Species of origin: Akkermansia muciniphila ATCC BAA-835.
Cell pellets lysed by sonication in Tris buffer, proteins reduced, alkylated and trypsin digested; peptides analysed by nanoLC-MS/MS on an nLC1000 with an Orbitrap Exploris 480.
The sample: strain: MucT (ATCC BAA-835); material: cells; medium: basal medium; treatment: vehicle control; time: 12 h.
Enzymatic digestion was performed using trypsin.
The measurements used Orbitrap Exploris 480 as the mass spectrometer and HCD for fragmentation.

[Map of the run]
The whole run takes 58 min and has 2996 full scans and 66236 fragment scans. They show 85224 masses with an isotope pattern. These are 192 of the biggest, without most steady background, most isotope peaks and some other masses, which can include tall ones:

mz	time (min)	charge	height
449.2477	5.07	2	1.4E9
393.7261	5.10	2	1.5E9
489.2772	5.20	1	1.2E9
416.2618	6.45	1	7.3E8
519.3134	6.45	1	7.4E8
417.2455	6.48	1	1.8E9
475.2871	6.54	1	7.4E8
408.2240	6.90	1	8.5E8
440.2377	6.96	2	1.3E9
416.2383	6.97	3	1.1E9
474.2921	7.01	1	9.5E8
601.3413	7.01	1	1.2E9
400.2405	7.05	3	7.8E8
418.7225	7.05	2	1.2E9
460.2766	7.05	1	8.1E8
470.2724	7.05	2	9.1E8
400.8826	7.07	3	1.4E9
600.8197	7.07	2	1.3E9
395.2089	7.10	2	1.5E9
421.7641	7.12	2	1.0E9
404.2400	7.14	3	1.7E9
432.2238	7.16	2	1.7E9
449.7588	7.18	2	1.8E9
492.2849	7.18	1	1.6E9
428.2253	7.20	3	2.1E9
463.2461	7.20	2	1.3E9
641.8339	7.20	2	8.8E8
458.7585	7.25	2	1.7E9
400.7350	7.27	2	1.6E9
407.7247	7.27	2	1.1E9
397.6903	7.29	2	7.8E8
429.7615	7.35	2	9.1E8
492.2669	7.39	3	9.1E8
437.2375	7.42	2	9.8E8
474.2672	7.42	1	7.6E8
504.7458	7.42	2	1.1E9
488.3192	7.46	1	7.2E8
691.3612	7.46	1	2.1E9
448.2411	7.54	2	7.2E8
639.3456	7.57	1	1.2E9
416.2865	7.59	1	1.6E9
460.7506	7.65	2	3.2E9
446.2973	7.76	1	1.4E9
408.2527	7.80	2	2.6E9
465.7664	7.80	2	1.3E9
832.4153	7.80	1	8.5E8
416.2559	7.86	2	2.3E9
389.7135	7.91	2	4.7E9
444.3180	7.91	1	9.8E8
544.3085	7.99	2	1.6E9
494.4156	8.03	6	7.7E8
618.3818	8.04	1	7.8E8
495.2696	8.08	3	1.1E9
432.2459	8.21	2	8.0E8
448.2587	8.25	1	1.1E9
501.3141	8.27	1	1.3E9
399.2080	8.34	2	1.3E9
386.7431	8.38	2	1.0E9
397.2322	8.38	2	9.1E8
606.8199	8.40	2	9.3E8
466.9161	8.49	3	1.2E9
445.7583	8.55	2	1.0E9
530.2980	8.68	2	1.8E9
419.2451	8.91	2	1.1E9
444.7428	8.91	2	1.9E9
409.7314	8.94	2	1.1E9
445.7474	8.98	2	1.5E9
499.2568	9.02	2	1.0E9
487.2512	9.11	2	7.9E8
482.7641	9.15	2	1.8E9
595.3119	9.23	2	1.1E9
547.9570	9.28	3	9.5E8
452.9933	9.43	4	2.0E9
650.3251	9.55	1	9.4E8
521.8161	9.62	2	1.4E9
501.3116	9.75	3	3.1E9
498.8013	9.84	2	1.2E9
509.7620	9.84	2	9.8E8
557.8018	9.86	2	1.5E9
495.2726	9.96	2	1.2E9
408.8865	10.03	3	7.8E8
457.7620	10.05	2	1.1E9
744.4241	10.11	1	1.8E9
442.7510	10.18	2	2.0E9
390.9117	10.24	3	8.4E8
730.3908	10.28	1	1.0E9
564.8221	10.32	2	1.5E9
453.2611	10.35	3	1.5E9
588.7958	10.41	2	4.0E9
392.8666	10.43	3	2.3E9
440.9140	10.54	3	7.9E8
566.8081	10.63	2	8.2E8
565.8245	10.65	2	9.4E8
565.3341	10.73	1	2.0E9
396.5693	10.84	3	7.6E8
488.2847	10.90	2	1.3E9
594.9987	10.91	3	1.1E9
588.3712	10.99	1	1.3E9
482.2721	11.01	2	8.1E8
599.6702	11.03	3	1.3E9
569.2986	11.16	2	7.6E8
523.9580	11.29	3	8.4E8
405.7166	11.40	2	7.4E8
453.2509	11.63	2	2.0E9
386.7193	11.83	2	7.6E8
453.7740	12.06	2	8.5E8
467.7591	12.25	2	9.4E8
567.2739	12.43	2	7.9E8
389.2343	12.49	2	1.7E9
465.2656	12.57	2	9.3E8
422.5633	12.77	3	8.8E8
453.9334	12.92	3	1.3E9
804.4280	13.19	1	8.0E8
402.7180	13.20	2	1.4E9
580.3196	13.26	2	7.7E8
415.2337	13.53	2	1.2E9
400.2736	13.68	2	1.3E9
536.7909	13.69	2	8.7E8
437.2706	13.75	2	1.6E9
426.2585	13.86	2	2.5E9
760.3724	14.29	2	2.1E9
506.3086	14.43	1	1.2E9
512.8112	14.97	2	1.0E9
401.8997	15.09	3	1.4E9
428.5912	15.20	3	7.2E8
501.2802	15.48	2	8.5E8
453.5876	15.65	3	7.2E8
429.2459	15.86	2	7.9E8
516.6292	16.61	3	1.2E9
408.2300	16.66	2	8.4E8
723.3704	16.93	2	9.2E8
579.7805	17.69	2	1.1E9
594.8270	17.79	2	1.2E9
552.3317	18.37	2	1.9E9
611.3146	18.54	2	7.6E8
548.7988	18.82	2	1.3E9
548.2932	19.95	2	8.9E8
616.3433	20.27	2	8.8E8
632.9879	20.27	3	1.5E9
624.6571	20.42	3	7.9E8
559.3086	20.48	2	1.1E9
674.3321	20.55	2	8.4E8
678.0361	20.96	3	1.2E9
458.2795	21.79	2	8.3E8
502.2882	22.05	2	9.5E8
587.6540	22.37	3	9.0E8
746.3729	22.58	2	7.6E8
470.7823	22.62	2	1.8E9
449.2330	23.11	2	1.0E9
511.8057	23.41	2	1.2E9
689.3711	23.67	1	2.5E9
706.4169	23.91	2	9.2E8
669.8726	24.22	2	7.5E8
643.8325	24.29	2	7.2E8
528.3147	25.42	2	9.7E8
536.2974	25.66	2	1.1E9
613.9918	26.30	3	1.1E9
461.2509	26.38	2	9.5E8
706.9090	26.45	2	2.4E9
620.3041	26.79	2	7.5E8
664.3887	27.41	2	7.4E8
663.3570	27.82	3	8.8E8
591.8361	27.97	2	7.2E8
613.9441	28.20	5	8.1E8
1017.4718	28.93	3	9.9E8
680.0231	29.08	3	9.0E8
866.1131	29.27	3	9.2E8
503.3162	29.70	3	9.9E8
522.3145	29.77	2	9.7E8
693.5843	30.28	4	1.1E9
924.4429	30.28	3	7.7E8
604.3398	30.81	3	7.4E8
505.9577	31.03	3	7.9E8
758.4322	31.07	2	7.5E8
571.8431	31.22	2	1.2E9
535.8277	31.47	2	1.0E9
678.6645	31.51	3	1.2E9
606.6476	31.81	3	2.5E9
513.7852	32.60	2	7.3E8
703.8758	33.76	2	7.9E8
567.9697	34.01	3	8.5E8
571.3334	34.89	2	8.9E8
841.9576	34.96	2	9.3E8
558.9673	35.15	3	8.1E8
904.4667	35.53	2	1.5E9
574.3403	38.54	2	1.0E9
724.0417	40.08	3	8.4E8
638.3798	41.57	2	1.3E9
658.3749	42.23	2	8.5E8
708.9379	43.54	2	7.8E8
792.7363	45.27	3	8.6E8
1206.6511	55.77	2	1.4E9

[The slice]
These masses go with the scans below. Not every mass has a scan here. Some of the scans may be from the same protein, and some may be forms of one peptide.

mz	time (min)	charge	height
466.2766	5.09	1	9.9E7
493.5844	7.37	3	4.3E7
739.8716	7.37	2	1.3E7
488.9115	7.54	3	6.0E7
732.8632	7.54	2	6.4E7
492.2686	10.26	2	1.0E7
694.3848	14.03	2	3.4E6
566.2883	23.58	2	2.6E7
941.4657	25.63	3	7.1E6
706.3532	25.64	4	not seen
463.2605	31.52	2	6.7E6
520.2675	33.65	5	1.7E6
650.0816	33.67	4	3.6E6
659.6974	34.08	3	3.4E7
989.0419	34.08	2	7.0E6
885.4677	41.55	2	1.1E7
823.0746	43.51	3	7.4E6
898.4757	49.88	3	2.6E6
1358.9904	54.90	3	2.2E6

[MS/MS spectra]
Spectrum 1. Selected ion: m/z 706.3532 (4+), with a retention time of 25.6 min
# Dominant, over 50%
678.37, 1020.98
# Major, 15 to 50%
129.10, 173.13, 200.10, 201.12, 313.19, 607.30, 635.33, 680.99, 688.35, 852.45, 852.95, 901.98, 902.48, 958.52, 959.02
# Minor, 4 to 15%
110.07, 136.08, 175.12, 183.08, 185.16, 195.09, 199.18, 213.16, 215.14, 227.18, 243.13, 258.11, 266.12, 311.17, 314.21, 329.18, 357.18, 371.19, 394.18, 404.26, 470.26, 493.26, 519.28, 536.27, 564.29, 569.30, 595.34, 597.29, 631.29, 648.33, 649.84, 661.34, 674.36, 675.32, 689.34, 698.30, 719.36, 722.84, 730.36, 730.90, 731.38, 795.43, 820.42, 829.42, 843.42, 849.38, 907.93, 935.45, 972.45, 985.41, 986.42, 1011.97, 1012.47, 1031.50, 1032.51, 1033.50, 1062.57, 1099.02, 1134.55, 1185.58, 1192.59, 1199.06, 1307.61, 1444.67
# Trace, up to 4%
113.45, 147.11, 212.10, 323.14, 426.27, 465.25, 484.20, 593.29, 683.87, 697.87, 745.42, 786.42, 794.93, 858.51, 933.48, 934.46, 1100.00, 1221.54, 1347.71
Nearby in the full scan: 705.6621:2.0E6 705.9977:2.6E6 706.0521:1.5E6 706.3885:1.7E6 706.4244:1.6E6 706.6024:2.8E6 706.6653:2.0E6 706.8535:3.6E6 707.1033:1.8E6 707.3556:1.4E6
Likeliest peptide: AQLIEAGVPEEQIHDSGLDTAEDTKR - 99%
From: Laccase domain-containing protein (Amuc_1498, B2UL47)
Fragment matches: 1020.98 y18²⁺, 200.10 b2, 680.99 y18³⁺, 313.19 b3, 183.08 b2-NH3, 1099.02 y20²⁺, 1134.55 y21²⁺, 1012.47 y18-NH3²⁺, 110.07 imm(H), 258.11 EAG internal, 1192.59 y11, 820.42 y7, 907.93 y16²⁺, 722.84 y13²⁺, 175.12 y1, 935.45 y8, 1199.06 y22²⁺, 972.45 y17²⁺, 357.18 EAGV internal, 1011.97 y18-H2O²⁺, 1444.67 y13, 1031.50 y9-NH3, 597.29 PEEQI internal, 519.28 y4, 719.36 y6, 648.33 y5, 371.19 EQI internal, 1307.61 y12, 404.26 y3, 426.27 b4, 484.20 PEEQ internal

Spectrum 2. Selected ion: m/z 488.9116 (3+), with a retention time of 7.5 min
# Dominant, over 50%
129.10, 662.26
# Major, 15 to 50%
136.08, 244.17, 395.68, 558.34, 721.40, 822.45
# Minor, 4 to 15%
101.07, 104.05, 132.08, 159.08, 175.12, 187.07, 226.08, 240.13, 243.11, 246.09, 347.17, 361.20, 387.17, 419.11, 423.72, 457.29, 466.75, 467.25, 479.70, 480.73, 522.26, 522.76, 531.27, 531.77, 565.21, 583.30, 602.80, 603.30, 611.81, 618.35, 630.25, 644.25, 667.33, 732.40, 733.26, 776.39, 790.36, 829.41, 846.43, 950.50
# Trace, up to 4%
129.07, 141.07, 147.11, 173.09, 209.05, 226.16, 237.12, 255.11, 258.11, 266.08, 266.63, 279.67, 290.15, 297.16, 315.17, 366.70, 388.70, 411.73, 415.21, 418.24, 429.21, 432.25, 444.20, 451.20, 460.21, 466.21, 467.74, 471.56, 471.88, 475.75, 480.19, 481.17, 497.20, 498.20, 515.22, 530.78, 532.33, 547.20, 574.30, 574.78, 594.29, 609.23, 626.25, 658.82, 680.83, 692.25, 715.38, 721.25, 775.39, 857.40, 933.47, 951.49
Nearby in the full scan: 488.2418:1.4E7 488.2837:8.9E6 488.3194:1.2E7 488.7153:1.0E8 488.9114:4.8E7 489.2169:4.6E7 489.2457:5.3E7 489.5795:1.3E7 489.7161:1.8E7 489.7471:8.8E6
Likeliest peptide: NQGSQQTYTGRPK - 99%
From: Glucan endo-1,3-beta-D-glucosidase (Amuc_0724, B2UQ26)
Fragment matches: 129.10 y1-H2O, 558.34 y5, 721.40 y6, 822.45 y7, 244.17 y2, 136.08 imm(Y), 457.29 y4, 611.81 y11²⁺, 101.07 imm(Q), 243.11 b2, 226.08 b2-NH3, 387.17 b4, 467.25 y8-NH3²⁺, 950.50 y8, 583.30 y10²⁺, 531.77 y9-NH3²⁺ isotope, 466.75 y8-H2O²⁺, 603.30 y11-NH3²⁺, 667.33 y12-NH3²⁺, 531.27 y9-NH3²⁺, 602.80 y11-H2O²⁺, 361.20 y6²⁺, 147.11 y1, 475.75 y8²⁺, 530.78 y9-H2O²⁺, 279.67 y5²⁺, 498.20 b5-NH3, 515.22 b5, 226.16 y2-H2O, 574.78 y10-NH3²⁺, 411.73 y7²⁺, 497.20 b5-H2O, 574.30 y10-H2O²⁺, 933.47 y8-NH3, 626.25 b6-NH3
Probably co-isolated: GEKPCDCPK [z=2] - 187.07 b2, 347.17 y3, 630.25 b6, 662.26 y6, 733.26 b7, 790.36 y7

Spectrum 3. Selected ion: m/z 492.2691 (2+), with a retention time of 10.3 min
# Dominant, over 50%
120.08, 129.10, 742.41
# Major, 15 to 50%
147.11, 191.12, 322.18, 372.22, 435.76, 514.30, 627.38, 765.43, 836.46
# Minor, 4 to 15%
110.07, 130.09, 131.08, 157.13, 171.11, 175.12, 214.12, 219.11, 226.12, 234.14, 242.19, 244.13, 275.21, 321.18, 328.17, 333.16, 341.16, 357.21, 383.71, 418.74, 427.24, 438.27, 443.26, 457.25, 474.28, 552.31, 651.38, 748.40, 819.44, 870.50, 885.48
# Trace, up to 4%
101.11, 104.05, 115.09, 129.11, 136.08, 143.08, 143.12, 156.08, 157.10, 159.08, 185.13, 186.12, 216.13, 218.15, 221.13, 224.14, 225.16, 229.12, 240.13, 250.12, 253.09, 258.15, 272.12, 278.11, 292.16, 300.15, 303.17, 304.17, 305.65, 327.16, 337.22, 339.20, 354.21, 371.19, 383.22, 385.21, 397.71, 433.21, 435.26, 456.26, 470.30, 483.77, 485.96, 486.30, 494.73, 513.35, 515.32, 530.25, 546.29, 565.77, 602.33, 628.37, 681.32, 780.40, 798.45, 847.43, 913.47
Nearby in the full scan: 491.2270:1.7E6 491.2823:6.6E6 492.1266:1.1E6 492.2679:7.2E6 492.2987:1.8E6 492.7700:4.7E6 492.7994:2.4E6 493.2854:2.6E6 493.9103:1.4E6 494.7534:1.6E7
Likeliest peptide: FANVNYKK - 99%
From: Glucan endo-1,3-beta-D-glucosidase (Amuc_0724, B2UQ26)
Fragment matches: 129.10 y1-H2O, 120.08 imm(F), 765.43 y6, 191.12 a2, 836.46 y7, 147.11 y1, 219.11 b2, 552.31 y4, 651.38 y5, 130.09 y1-NH3, 748.40 y6-NH3, 418.74 y7²⁺, 333.16 b3, 275.21 y2, 819.44 y7-NH3, 438.27 y3, 383.22 y6²⁺, 136.08 imm(Y), 101.11 imm(K)

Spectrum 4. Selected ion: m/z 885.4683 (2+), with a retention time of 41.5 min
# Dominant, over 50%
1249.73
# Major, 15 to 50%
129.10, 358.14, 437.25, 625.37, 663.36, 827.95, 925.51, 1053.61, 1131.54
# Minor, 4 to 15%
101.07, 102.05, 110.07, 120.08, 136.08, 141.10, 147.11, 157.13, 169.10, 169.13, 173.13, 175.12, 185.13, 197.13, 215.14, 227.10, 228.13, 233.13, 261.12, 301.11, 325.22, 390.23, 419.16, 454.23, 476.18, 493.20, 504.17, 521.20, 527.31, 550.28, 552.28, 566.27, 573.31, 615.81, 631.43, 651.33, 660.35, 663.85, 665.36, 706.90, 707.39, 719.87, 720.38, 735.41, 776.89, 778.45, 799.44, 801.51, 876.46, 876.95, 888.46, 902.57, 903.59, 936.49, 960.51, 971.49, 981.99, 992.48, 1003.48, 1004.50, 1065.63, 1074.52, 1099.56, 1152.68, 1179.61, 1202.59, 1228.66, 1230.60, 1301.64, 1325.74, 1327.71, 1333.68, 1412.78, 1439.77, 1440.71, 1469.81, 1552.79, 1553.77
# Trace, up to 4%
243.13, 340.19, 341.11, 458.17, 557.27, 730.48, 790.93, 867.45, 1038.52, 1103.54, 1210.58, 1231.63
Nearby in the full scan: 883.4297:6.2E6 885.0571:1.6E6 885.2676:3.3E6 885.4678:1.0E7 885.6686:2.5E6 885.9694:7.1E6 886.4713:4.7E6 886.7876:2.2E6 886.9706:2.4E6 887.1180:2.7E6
Likeliest peptide: DGQGYPVKFLIDYVR - 99%
From: Glucan endo-1,3-beta-D-glucosidase (Amuc_0724, B2UQ26)
Fragment matches: 1249.73 y10, 925.51 y7, 358.14 b4, 625.37 y10²⁺, 437.25 y3, 1053.61 y8, 827.95 y14²⁺, 876.95 prec-NH3²⁺, 175.12 y1, 778.45 y6, 136.08 imm(Y), 493.20 a5, 876.46 prec-H2O²⁺, 1152.68 y9, 665.36 y5, 735.41 y12²⁺, 1469.81 y12, 504.17 b5-NH3, 552.28 y4, 521.20 b5, 1333.68 b12, 101.07 imm(Q), 301.11 b3, 706.90 y11²⁺, 120.08 imm(F), 325.22 PVK internal, 169.13 PV-CO internal, 233.13 YP-CO internal, 527.31 y8²⁺, 261.12 YP internal, 197.13 PV internal, 799.44 y13²⁺, 992.48 b9, 1412.78 y11, 790.93 y13-NH3²⁺, 341.11 b4-NH3

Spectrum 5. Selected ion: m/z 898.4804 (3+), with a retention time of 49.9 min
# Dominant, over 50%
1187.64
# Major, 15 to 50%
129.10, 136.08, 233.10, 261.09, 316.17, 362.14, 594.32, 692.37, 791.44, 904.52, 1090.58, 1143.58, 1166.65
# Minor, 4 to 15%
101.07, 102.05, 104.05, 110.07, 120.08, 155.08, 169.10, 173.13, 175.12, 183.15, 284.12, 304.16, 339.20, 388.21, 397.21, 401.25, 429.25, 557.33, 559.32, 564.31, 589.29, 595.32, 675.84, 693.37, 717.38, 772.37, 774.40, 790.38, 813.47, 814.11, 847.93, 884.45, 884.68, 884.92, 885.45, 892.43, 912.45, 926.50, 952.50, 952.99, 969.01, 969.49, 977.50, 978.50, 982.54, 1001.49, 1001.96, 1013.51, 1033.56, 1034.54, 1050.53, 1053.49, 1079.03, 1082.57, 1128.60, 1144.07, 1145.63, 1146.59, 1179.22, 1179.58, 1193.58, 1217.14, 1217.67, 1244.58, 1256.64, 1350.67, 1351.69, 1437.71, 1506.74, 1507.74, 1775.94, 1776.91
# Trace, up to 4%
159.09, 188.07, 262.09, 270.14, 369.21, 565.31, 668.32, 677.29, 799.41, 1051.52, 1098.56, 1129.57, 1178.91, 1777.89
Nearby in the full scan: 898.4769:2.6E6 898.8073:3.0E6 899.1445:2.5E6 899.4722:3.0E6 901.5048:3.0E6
Likeliest peptide: METPAFLKPIQSYPGEIVQFIER - 90%
From: Laccase domain-containing protein (Amuc_1498, B2UL47)
Fragment matches: 1187.64 y10, 594.32 y10²⁺, 261.09 b2, 791.44 y6, 1090.58 y9, 136.08 imm(Y), 362.14 b3, 692.37 y5, 1166.65 y20²⁺, 904.52 y7, 233.10 a2, 316.17 PAF internal, 284.12 PGE internal, 1775.94 y15, 120.08 imm(F), 397.21 PGEI internal, 564.31 y4, 1033.56 y8, 104.05 imm(M), 790.38 b7, 175.12 y1, 1217.14 y21²⁺, 952.50 y16²⁺, 675.84 y11²⁺, 155.08 PG internal, 101.07 imm(Q), 169.10 PA internal, 1507.74 b13 isotope, 1437.71 y12, 1506.74 b13, 1128.60 b10, 772.37 b7-H2O, 304.16 y2, 102.05 imm(E), 774.40 y13-H2O²⁺, 270.14 TPA internal, 677.29 b6

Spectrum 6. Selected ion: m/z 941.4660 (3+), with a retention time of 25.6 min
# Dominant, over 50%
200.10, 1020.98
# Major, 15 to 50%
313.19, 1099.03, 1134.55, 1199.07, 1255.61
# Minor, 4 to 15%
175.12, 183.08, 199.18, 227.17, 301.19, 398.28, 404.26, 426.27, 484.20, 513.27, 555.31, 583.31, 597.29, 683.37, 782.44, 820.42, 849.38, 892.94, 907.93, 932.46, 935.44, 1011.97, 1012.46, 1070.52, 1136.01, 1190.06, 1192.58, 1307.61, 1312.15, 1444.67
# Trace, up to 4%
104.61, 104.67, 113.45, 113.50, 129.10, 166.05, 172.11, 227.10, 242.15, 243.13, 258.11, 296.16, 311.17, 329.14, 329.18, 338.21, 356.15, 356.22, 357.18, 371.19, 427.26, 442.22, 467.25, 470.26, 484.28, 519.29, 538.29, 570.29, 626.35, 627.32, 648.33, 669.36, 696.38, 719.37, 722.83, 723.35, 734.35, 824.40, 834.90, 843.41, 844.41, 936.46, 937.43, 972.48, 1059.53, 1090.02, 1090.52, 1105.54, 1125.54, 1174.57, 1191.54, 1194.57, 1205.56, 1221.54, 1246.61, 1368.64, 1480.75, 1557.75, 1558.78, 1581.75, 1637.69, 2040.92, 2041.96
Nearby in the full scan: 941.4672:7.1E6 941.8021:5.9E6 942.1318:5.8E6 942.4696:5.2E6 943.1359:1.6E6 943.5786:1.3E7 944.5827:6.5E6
Same neutral mass as scan 1, in a different charge state and at about the same time. Shared peaks include scan 1's y12, y13, y13²⁺, y16²⁺, y18²⁺, y20²⁺, y21²⁺ and y22²⁺.
Likeliest peptide: AQLIEAGVPEEQIHDSGLDTAEDTKR - 99%
From: Laccase domain-containing protein (Amuc_1498, B2UL47)
Fragment matches: 1020.98 y18²⁺, 200.10 b2, 313.19 b3, 1199.07 y22²⁺, 1099.03 y20²⁺, 1134.55 y21²⁺, 1255.61 y23²⁺, 1312.15 y24²⁺, 1444.67 y13, 183.08 b2-NH3, 1190.06 y22-H2O²⁺, 820.42 y7, 1192.58 y11, 404.26 y3, 1070.52 y19²⁺, 175.12 y1, 1307.61 y12, 426.27 b4, 1012.46 y18-NH3²⁺, 484.20 PEEQ internal, 199.18 LI-CO internal, 597.29 PEEQI internal, 935.44 y8, 555.31 b5, 782.44 b8, 907.93 y16²⁺, 1011.97 y18-H2O²⁺, 227.17 LI internal, 398.28 a4, 683.37 b7, 734.35 PEEQIH internal, 626.35 b6, 1090.52 y20-NH3²⁺, 356.22 LIE internal, 1105.54 y10, 519.29 y4, 356.15 PEE internal, 538.29 b5-NH3, 296.16 b3-NH3, 722.83 y13²⁺, 1090.02 y20-H2O²⁺, 719.37 y6, 843.41 y15²⁺, 834.90 y15-NH3²⁺, 357.18 EAGV internal, 1557.75 y14, 648.33 y5, 371.19 EQI internal, 258.11 EQ internal, 172.11 a2, 1174.57 y11-H2O, 1125.54 y21-H2O²⁺, 484.28 QLIE internal, 1246.61 y23-H2O²⁺, 243.13 IE internal, 242.15 QL internal, 338.21 LIE-H2O internal, 227.10 PE internal

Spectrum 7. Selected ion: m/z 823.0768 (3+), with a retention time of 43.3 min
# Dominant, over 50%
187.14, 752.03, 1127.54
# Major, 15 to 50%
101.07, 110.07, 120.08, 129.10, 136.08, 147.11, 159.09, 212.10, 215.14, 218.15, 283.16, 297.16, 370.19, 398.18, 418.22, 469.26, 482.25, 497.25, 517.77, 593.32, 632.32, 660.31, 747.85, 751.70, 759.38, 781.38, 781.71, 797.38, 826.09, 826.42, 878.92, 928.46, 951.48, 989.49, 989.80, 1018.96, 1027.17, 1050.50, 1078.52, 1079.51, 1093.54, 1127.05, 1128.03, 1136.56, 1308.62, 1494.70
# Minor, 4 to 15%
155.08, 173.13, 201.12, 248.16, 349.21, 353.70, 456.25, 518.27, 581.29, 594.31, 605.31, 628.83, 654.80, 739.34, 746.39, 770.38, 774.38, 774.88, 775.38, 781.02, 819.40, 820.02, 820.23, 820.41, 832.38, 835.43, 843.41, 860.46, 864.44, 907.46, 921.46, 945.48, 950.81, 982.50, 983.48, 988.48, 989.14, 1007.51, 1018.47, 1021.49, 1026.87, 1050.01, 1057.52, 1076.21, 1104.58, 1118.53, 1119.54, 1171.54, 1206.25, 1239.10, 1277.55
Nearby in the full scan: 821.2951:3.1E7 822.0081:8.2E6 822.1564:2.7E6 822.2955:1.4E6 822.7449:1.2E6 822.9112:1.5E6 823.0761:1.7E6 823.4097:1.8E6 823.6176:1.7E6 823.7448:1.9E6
Likeliest peptide: TLPGGWVYVWGDEFNGSRIDAK - 99%
From: Glucan endo-1,3-beta-D-glucosidase (Amuc_0724, B2UQ26)
Fragment matches: 187.14 a2, 752.03 y20³⁺ isotope, 1127.54 y20²⁺ isotope, 751.70 y20³⁺, 747.85 y13²⁺, 878.92 y15²⁺, 218.15 y2, 129.10 y1-H2O, 398.18 PGGW internal, 497.25 PGGWV internal, 1127.05 y20²⁺, 660.31 PGGWVY internal, 120.08 imm(F), 1308.62 y12, 928.46 y16²⁺, 1494.70 y13, 215.14 b2, 159.09 imm(W), 1078.52 y19²⁺, 797.38 y14²⁺, 1136.56 y10, 147.11 y1, 136.08 imm(Y), 212.10 PGG internal, 1050.01 y18²⁺, 860.46 y8, 1007.51 y9, 201.12 y2-NH3, 654.80 y12²⁺, 1119.54 y10-NH3, 1118.53 y20-NH3²⁺, 1021.49 y17²⁺, 594.31 b6-H2O, 739.34 y13-NH3²⁺

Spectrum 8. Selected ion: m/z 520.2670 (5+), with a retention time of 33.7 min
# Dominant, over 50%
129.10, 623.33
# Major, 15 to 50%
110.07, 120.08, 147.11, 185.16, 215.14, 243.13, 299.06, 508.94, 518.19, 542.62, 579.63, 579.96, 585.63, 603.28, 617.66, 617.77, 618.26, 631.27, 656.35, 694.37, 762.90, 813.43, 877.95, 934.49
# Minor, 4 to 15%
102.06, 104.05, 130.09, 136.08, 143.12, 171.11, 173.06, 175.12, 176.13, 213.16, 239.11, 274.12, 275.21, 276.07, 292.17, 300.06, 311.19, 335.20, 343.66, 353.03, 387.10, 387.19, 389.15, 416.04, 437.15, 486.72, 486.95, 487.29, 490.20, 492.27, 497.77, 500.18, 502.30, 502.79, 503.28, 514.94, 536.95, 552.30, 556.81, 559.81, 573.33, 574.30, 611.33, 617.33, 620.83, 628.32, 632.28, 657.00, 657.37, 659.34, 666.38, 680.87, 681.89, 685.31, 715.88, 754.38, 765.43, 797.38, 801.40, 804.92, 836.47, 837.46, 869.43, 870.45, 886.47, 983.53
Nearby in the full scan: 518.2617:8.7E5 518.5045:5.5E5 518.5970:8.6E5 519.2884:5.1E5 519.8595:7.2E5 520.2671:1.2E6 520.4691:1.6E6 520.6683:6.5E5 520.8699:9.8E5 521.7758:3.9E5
Compared with scan 3, this peptide measures about 1613.77 Da heavier. Shared peaks include scan 3's y1, y2, y6 and y7.
Likeliest peptide: LEDGCLVLETHFEKFANVNYKK - 99%
From: Glucan endo-1,3-beta-D-glucosidase (Amuc_0724, B2UQ26)
Fragment matches: 623.33 y15³⁺, 129.10 y1-H2O, 243.13 b2, 120.08 imm(F), 215.14 a2, 656.35 y16³⁺, 542.62 y13³⁺, 813.43 y13²⁺, 877.95 y14²⁺, 518.19 b5, 631.27 b6, 694.37 y11²⁺, 185.16 LV-CO internal, 147.11 y1, 762.90 y12²⁺, 508.94 y12³⁺, 585.63 y14³⁺, 110.07 imm(H), 603.28 a6, 934.49 y15²⁺, 389.15 DGCL internal, 276.07 DGC internal, 136.08 imm(Y), 765.43 y6, 500.18 b5-H2O, 102.06 imm(E), 274.12 GCL internal, 836.47 y7, 130.09 y1-NH3, 213.16 LV internal, 620.83 y10²⁺, 490.20 a5, 869.43 y14-NH3²⁺, 983.53 y8, 754.38 y12-NH3²⁺, 492.27 y8²⁺, 239.11 TH internal, 804.92 y13-NH3²⁺, 173.06 DG internal, 275.21 y2

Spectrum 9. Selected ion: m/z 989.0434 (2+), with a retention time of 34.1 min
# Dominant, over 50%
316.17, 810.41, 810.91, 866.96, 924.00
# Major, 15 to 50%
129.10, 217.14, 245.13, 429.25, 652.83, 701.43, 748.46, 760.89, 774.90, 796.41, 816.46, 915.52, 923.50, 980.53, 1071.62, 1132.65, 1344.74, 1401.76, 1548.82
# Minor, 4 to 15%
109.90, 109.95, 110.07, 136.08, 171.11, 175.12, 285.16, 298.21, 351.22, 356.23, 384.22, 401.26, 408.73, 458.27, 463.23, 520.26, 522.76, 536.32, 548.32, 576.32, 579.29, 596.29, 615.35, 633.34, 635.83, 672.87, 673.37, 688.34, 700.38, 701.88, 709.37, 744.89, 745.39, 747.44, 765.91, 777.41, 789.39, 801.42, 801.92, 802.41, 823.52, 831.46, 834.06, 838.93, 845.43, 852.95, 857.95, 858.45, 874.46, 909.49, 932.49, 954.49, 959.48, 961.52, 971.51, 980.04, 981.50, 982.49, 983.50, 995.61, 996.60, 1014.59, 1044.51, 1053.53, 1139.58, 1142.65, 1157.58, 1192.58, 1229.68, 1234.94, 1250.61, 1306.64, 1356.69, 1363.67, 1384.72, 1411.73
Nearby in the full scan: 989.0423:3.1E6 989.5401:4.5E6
Likeliest peptide: MLALFGPDHATRTHAIIL - 99%
From: Laccase domain-containing protein (Amuc_1498, B2UL47)
Fragment matches: 866.96 b16²⁺, 810.91 b15²⁺ isotope, 810.41 b15²⁺, 316.17 b3, 924.00 b17²⁺ isotope, 923.50 b17²⁺, 774.90 b14²⁺, 1401.76 y13, 1132.65 y10, 1344.74 y12, 245.13 b2, 1548.82 y14, 980.53 prec-NH3²⁺, 429.25 b4, 217.14 a2, 1229.68 y11-H2O, 801.92 b15-H2O²⁺ isotope, 831.46 y15²⁺, 401.26 a4, 801.42 b15-H2O²⁺, 980.04 prec-H2O²⁺, 995.61 y9, 110.07 imm(H), 858.45 b16-NH3²⁺, 765.91 y14-H2O²⁺, 982.49 b9, 845.43 b8, 1053.53 b10, 857.95 b16-H2O²⁺, 954.49 a9, 615.35 y11-H2O²⁺, 1411.73 b13, 633.34 b6, 673.37 y12²⁺ isotope, 576.32 b5, 298.21 LAL internal, 548.32 a5, 672.87 y12²⁺, 823.52 y7, 1384.72 y13-NH3

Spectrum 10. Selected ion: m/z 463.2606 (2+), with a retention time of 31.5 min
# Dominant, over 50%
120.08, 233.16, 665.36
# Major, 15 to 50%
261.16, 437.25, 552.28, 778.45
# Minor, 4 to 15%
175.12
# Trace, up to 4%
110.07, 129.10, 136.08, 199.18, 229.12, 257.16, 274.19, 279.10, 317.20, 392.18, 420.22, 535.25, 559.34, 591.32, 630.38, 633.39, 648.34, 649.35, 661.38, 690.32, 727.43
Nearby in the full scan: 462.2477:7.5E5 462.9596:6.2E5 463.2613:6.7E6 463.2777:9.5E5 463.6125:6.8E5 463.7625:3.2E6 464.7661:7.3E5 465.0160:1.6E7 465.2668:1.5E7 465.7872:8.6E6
Against scan 4, the neutral mass is about 844.42 Da lighter. Recurring here: scan 4's y1, y3, y4, y5 and y6.
Likeliest peptide: FLIDYVR - 99%
From: Glucan endo-1,3-beta-D-glucosidase (Amuc_0724, B2UQ26)
Fragment matches: 665.36 y5, 120.08 imm(F), 233.16 a2, 552.28 y4, 437.25 y3, 778.45 y6, 261.16 b2, 175.12 y1, 392.18 IDY internal, 257.16 y2-NH3, 535.25 y4-NH3, 648.34 y5-NH3, 136.08 imm(Y), 420.22 y3-NH3, 229.12 ID internal, 274.19 y2, 279.10 DY internal

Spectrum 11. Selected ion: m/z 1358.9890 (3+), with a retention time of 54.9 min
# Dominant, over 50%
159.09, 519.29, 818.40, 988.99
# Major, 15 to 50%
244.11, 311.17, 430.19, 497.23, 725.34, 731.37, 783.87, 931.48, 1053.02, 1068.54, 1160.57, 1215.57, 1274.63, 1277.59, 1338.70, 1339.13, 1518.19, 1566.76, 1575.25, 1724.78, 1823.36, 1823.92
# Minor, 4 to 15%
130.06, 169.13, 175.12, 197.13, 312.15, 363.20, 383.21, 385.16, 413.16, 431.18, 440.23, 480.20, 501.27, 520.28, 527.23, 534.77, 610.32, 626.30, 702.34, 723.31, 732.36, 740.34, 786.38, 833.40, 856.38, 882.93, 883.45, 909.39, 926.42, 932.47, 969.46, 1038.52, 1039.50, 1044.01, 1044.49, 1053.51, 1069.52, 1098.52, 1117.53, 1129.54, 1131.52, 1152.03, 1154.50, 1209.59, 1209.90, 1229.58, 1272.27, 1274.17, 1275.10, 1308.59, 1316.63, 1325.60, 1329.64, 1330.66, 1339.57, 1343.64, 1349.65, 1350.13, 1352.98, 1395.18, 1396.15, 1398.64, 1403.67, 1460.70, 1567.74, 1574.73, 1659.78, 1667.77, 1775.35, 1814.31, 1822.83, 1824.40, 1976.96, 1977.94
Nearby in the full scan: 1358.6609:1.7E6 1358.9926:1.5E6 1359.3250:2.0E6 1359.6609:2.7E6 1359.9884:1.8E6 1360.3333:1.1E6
Likeliest peptide: WGWPVNGEIDMLENISQQPDVVYSTFHLSPDGVSTR via the M+1 peak - 95%
From: Glucan endo-1,3-beta-D-glucosidase (Amuc_0724, B2UQ26)
Fragment matches: 159.09 imm(W), 988.99 y18²⁺, 818.40 y8, 519.29 y5, 1160.57 y21²⁺, 731.37 y7, 430.19 b3, 931.48 y9, 783.87 y14²⁺, 1518.19 y27²⁺, 1068.54 y10, 497.23 PVNGE internal, 1566.76 y14, 311.17 PVN internal, 1724.78 y31²⁺, 244.11 b2, 1053.02 y19²⁺, 610.32 PVNGEI internal, 882.93 y16²⁺, 1403.67 y13, 626.30 b5, 833.40 y15²⁺, 527.23 b4, 1395.18 y25²⁺, 1976.96 y18, 740.34 b6, 1044.49 y19-NH3²⁺, 702.34 y13²⁺, 1574.73 y28²⁺, 363.20 y3, 534.77 y10²⁺, 1329.64 y24-H2O²⁺, 1460.70 y26²⁺, 1667.77 y30²⁺, 1316.63 y12, 1154.50 b10, 312.15 PDV internal, 926.42 b8, 175.12 y1, 909.39 b8-NH3, 1352.98 prec-NH3³⁺, 501.27 y5-H2O, 169.13 PV-CO internal, 197.13 PV internal, 1398.64 b12, 440.23 GWPV internal, 1044.01 y19-H2O²⁺, 383.21 WPV internal, 1152.03 y21-NH3²⁺, 1039.50 b9

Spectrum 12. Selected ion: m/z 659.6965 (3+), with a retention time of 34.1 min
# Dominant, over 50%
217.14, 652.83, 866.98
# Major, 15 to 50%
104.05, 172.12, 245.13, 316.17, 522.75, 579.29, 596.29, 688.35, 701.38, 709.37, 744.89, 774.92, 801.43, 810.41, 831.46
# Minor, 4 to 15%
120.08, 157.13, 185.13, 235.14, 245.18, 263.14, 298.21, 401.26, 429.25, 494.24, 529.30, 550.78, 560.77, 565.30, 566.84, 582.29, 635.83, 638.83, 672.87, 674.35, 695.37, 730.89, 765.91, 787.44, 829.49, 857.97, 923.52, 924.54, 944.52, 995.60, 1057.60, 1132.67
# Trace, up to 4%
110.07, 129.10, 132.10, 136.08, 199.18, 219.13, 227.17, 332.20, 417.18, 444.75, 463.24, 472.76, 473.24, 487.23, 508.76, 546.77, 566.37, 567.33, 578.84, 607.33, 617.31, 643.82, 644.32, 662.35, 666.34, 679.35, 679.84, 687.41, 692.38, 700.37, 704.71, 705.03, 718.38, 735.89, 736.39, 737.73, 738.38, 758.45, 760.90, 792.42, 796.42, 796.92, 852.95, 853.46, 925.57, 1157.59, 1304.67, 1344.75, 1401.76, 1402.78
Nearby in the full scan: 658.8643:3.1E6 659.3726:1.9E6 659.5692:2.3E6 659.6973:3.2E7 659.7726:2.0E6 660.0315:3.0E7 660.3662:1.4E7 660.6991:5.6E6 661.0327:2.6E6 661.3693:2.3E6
Same neutral mass as scan 9, in a different charge state and at about the same time. Recurring here: scan 9's b4, b15²⁺, y9, y10, y12, y12²⁺, y13 and y15²⁺.
Likeliest peptide: MLALFGPDHATRTHAIIL - 99%
From: Laccase domain-containing protein (Amuc_1498, B2UL47)
Fragment matches: 217.14 a2, 866.98 y16²⁺, 245.13 b2, 316.17 b3, 774.92 y14²⁺, 701.38 y13²⁺, 104.05 imm(M), 831.46 y15²⁺, 810.41 b15²⁺, 923.52 y17²⁺, 765.91 y14-H2O²⁺, 245.18 y2, 857.97 y16-H2O²⁺, 185.13 LA internal, 995.60 y9, 157.13 LA-CO internal, 672.87 y12²⁺, 120.08 imm(F), 1132.67 y10, 429.25 b4, 401.26 a4, 298.21 LAL internal, 566.84 y10²⁺, 132.10 y1, 110.07 imm(H), 692.38 y13-H2O²⁺, 227.17 y2-H2O, 1344.75 y12, 1401.76 y13, 417.18 FGPD internal, 332.20 ALF internal, 566.37 y5

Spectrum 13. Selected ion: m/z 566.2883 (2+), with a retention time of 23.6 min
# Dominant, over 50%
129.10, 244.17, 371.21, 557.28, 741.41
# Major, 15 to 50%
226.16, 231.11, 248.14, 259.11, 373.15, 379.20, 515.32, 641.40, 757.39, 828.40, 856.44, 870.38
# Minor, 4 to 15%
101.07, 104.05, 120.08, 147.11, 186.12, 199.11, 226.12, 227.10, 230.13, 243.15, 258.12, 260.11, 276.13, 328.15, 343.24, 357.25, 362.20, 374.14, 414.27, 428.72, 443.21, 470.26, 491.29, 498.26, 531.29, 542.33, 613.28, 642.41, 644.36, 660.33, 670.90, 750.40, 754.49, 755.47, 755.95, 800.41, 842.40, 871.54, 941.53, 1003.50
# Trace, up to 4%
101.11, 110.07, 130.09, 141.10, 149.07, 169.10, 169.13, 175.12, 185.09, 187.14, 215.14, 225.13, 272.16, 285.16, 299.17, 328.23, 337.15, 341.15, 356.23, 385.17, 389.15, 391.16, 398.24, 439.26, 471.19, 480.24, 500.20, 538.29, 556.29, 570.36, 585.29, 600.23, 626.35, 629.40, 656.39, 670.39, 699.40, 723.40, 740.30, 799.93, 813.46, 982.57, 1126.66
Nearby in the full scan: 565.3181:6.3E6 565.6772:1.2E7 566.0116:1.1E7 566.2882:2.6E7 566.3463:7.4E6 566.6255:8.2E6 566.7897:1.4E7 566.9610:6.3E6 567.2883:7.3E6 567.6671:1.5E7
Likeliest peptide: QFDPETGLPK - 99%
From: Glucan endo-1,3-beta-D-glucosidase (Amuc_0724, B2UQ26)
Fragment matches: 244.17 y2, 741.41 y7, 557.28 prec-H2O²⁺, 129.10 y1-H2O, 371.21 y7²⁺, 856.44 y8, 373.15 b3-H2O, 515.32 y5, 248.14 a2, 226.16 y2-H2O, 259.11 b2-NH3, 147.11 y1, 498.26 PETGL internal, 414.27 y4, 227.10 PE internal, 644.36 y6, 374.14 b3-NH3, 120.08 imm(F), 101.07 a1, 1003.50 y9, 362.20 y7-H2O²⁺, 199.11 PE-CO internal, 357.25 y3, 258.12 b2-H2O, 276.13 b2, 328.15 PET internal, 428.72 y8²⁺, 626.35 y6-H2O, 385.17 PETG internal, 723.40 y7-H2O, 272.16 TGL internal, 101.11 imm(K), 391.16 b3, 130.09 y1-NH3, 471.19 b4-NH3, 600.23 b5-NH3
Probably co-isolated: GKGLTIENKIVGGAIPK [z=3] - 186.12 b2, 243.15 b3, 356.23 b4, 542.33 y6, 570.36 b6, 641.40 y7, 699.40 b7, 754.49 y8

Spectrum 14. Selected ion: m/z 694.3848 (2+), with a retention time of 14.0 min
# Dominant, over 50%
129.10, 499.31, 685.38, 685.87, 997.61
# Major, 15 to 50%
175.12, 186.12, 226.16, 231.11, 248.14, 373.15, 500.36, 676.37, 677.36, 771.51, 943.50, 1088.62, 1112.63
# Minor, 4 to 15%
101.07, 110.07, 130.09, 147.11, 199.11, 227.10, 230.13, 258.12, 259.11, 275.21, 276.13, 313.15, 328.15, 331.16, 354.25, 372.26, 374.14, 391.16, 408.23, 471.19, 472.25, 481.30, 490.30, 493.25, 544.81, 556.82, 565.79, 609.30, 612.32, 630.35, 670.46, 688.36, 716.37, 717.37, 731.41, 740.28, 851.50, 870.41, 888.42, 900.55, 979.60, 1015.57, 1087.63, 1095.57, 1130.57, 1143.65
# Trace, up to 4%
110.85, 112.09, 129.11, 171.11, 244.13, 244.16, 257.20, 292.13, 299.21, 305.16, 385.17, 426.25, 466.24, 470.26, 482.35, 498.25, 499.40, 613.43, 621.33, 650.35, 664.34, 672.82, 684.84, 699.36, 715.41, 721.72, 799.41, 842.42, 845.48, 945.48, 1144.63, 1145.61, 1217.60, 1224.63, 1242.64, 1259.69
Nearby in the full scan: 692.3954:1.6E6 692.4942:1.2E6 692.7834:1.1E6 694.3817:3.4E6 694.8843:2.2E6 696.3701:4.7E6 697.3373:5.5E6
Against scan 13, this peptide measures about 256.19 Da heavier. Shared peaks include that scan's b2, b3 and y1. Shifted by that mass: scan 13's y2 to 500.36 (y4 here), y3 to 613.43 (y5 here), y4 to 670.46 (y6 here), y5 to 771.51 (y7 here), y6 to 900.55 (y8 here).
Likeliest peptide: QFDPETGLPKKK - 98%
From: Glucan endo-1,3-beta-D-glucosidase (Amuc_0724, B2UQ26)
Fragment matches: 685.87 prec-NH3²⁺, 997.61 y9, 685.38 prec-H2O²⁺, 499.31 y9²⁺, 129.10 y1-H2O, 500.36 y4, 1112.63 y10, 373.15 b3-H2O, 771.51 y7, 248.14 a2, 226.16 PK internal, 391.16 b3, 147.11 y1, 259.11 b2-NH3, 670.46 y6, 374.14 b3-NH3, 227.10 PE internal, 612.32 b11-H2O²⁺, 900.55 y8, 275.21 y2, 354.25 PKK internal, 276.13 b2, 556.82 y10²⁺, 490.30 y9-H2O²⁺, 471.19 b4-NH3, 630.35 y11²⁺, 101.07 a1, 130.09 y1-NH3, 258.12 b2-H2O, 199.11 PE-CO internal, 979.60 y9-H2O, 328.15 PET internal, 621.33 b11²⁺, 613.43 y5, 257.20 y2-H2O, 482.35 y4-H2O, 1224.63 b11-NH3, 1259.69 y11, 385.17 PETG internal, 171.11 GL internal, 498.25 PETGL internal

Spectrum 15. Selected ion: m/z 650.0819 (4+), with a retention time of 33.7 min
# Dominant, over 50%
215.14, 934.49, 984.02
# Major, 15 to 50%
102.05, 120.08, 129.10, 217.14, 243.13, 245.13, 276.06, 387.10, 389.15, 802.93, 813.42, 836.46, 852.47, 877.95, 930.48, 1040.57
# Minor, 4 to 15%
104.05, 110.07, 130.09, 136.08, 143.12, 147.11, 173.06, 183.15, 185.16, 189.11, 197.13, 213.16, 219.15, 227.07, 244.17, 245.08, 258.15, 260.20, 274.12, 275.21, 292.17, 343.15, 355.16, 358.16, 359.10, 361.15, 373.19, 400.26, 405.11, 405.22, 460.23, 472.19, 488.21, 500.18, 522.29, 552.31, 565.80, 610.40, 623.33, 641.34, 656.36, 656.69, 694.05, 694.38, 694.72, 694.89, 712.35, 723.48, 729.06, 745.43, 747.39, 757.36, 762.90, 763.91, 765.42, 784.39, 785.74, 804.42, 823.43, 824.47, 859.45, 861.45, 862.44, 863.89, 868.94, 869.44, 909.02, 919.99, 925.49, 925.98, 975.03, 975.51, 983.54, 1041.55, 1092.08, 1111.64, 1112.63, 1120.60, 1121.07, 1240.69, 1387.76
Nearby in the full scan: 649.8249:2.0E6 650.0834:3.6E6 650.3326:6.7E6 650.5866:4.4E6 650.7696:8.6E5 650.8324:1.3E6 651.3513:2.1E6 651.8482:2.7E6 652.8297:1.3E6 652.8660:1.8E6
The same neutral mass as scan 8, in a different charge state and at about the same time. Shared peaks include scan 8's y8, y11²⁺, y12²⁺, y13²⁺, y14²⁺, y15²⁺, y15³⁺ and y16³⁺.
Likeliest peptide: LEDGCLVLETHFEKFANVNYKK - 99%
From: Glucan endo-1,3-beta-D-glucosidase (Amuc_0724, B2UQ26)
Fragment matches: 934.49 y15²⁺, 215.14 a2, 984.02 y16²⁺, 276.06 DGC internal, 243.13 b2, 129.10 y1-H2O, 877.95 y14²⁺, 120.08 imm(F), 389.15 DGCL internal, 813.42 y13²⁺, 1040.57 y17²⁺, 102.05 imm(E), 836.46 y7, 983.54 y8, 762.90 y12²⁺, 147.11 y1, 110.07 imm(H), 173.06 DG internal, 500.18 b5-H2O, 694.38 y11²⁺, 869.44 y14-NH3²⁺, 136.08 imm(Y), 975.51 y16-NH3²⁺, 185.16 LV-CO internal, 552.31 y4, 765.42 y6, 785.74 y20³⁺, 712.35 b7-H2O, 925.98 y15-NH3²⁺, 868.94 y14-H2O²⁺, 274.12 GCL internal, 925.49 y15-H2O²⁺, 1111.64 y9, 1120.60 y19²⁺, 1240.69 y10, 130.09 y1-NH3, 656.36 y16³⁺, 275.21 y2, 358.16 b3, 623.33 y15³⁺, 1092.08 y18²⁺, 1387.76 y11, 213.16 LV internal, 975.03 y16-H2O²⁺, 747.39 y19³⁺, 227.07 ED-H2O internal, 405.11 EDGC internal, 694.05 y17³⁺, 258.15 EK internal, 804.42 y13-H2O²⁺, 245.08 ED internal, 373.19 GCLV internal, 292.17 YK internal

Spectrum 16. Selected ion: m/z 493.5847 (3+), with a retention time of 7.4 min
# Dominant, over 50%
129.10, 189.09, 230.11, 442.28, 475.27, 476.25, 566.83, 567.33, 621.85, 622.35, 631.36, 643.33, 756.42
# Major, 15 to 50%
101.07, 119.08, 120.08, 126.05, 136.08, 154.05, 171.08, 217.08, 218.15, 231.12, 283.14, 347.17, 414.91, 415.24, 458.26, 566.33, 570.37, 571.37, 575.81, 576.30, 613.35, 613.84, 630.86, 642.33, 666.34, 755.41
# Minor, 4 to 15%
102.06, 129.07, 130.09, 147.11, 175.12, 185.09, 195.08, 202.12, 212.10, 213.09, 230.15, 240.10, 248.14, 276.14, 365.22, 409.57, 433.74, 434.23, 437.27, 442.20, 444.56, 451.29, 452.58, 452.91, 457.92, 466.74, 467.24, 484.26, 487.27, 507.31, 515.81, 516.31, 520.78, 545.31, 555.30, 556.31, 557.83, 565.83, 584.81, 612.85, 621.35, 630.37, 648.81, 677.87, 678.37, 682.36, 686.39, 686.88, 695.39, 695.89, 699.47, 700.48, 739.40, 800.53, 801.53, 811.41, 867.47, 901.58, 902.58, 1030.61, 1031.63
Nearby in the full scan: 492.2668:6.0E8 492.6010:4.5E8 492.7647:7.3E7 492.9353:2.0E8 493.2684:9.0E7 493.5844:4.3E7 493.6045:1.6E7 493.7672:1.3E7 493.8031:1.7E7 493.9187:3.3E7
Likeliest peptide: FYQTKEHAQQAK - 90%
From: Glucan endo-1,3-beta-D-glucosidase (Amuc_0724, B2UQ26)
Fragment matches: 129.10 y1-H2O, 120.08 imm(F), 101.07 imm(Q), 576.30 y10-NH3²⁺, 136.08 imm(Y), 283.14 a2, 666.34 y11²⁺, 575.81 y10-H2O²⁺, 218.15 y2, 147.11 y1, 520.78 y9²⁺, 545.31 y5, 102.06 imm(E), 584.81 y10²⁺, 682.36 y6, 130.09 y1-NH3, 444.56 y11³⁺, 811.41 y7

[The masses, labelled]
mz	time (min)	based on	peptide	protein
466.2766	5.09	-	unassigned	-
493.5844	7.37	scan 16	FYQTKEHAQQAK	Glucan endo-1,3-beta-D-glucosidase (B2UQ26)
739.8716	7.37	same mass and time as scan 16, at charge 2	FYQTKEHAQQAK	Glucan endo-1,3-beta-D-glucosidase (B2UQ26)
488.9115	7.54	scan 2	NQGSQQTYTGRPK	Glucan endo-1,3-beta-D-glucosidase (B2UQ26)
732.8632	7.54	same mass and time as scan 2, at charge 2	NQGSQQTYTGRPK	Glucan endo-1,3-beta-D-glucosidase (B2UQ26)
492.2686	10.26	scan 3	FANVNYKK	Glucan endo-1,3-beta-D-glucosidase (B2UQ26)
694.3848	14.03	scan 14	QFDPETGLPKKK	Glucan endo-1,3-beta-D-glucosidase (B2UQ26)
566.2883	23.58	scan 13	QFDPETGLPK	Glucan endo-1,3-beta-D-glucosidase (B2UQ26)
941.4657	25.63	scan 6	AQLIEAGVPEEQIHDSGLDTAEDTKR	Laccase domain-containing protein (B2UL47)
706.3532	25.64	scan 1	AQLIEAGVPEEQIHDSGLDTAEDTKR	Laccase domain-containing protein (B2UL47)
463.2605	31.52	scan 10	FLIDYVR	Glucan endo-1,3-beta-D-glucosidase (B2UQ26)
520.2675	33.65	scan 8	LEDGCLVLETHFEKFANVNYKK	Glucan endo-1,3-beta-D-glucosidase (B2UQ26)
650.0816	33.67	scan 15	LEDGCLVLETHFEKFANVNYKK	Glucan endo-1,3-beta-D-glucosidase (B2UQ26)
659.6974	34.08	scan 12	MLALFGPDHATRTHAIIL	Laccase domain-containing protein (B2UL47)
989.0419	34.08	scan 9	MLALFGPDHATRTHAIIL	Laccase domain-containing protein (B2UL47)
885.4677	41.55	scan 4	DGQGYPVKFLIDYVR	Glucan endo-1,3-beta-D-glucosidase (B2UQ26)
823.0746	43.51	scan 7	TLPGGWVYVWGDEFNGSRIDAK	Glucan endo-1,3-beta-D-glucosidase (B2UQ26)
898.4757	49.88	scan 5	METPAFLKPIQSYPGEIVQFIER	Laccase domain-containing protein (B2UL47)
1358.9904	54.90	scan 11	WGWPVNGEIDMLENISQQPDVVYSTFHLSPDGVSTR via the M+1 peak	Glucan endo-1,3-beta-D-glucosidase (B2UQ26)

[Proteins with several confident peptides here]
- Scans 1, 5, 6, 9 and 12: 3 peptides of Laccase domain-containing protein (Amuc_1498, B2UL47). These scans cover residues 1-23, 173-198 and 212-229 of its 229 residues.
- Scans 2, 3, 4, 7, 8, 10, 11, 13, 14, 15 and 16: 10 peptides of Glucan endo-1,3-beta-D-glucosidase (Amuc_0724, B2UQ26). These scans cover residues 13-34, 45-57, 61-82, 138-173 and 252-290 of its 290 residues.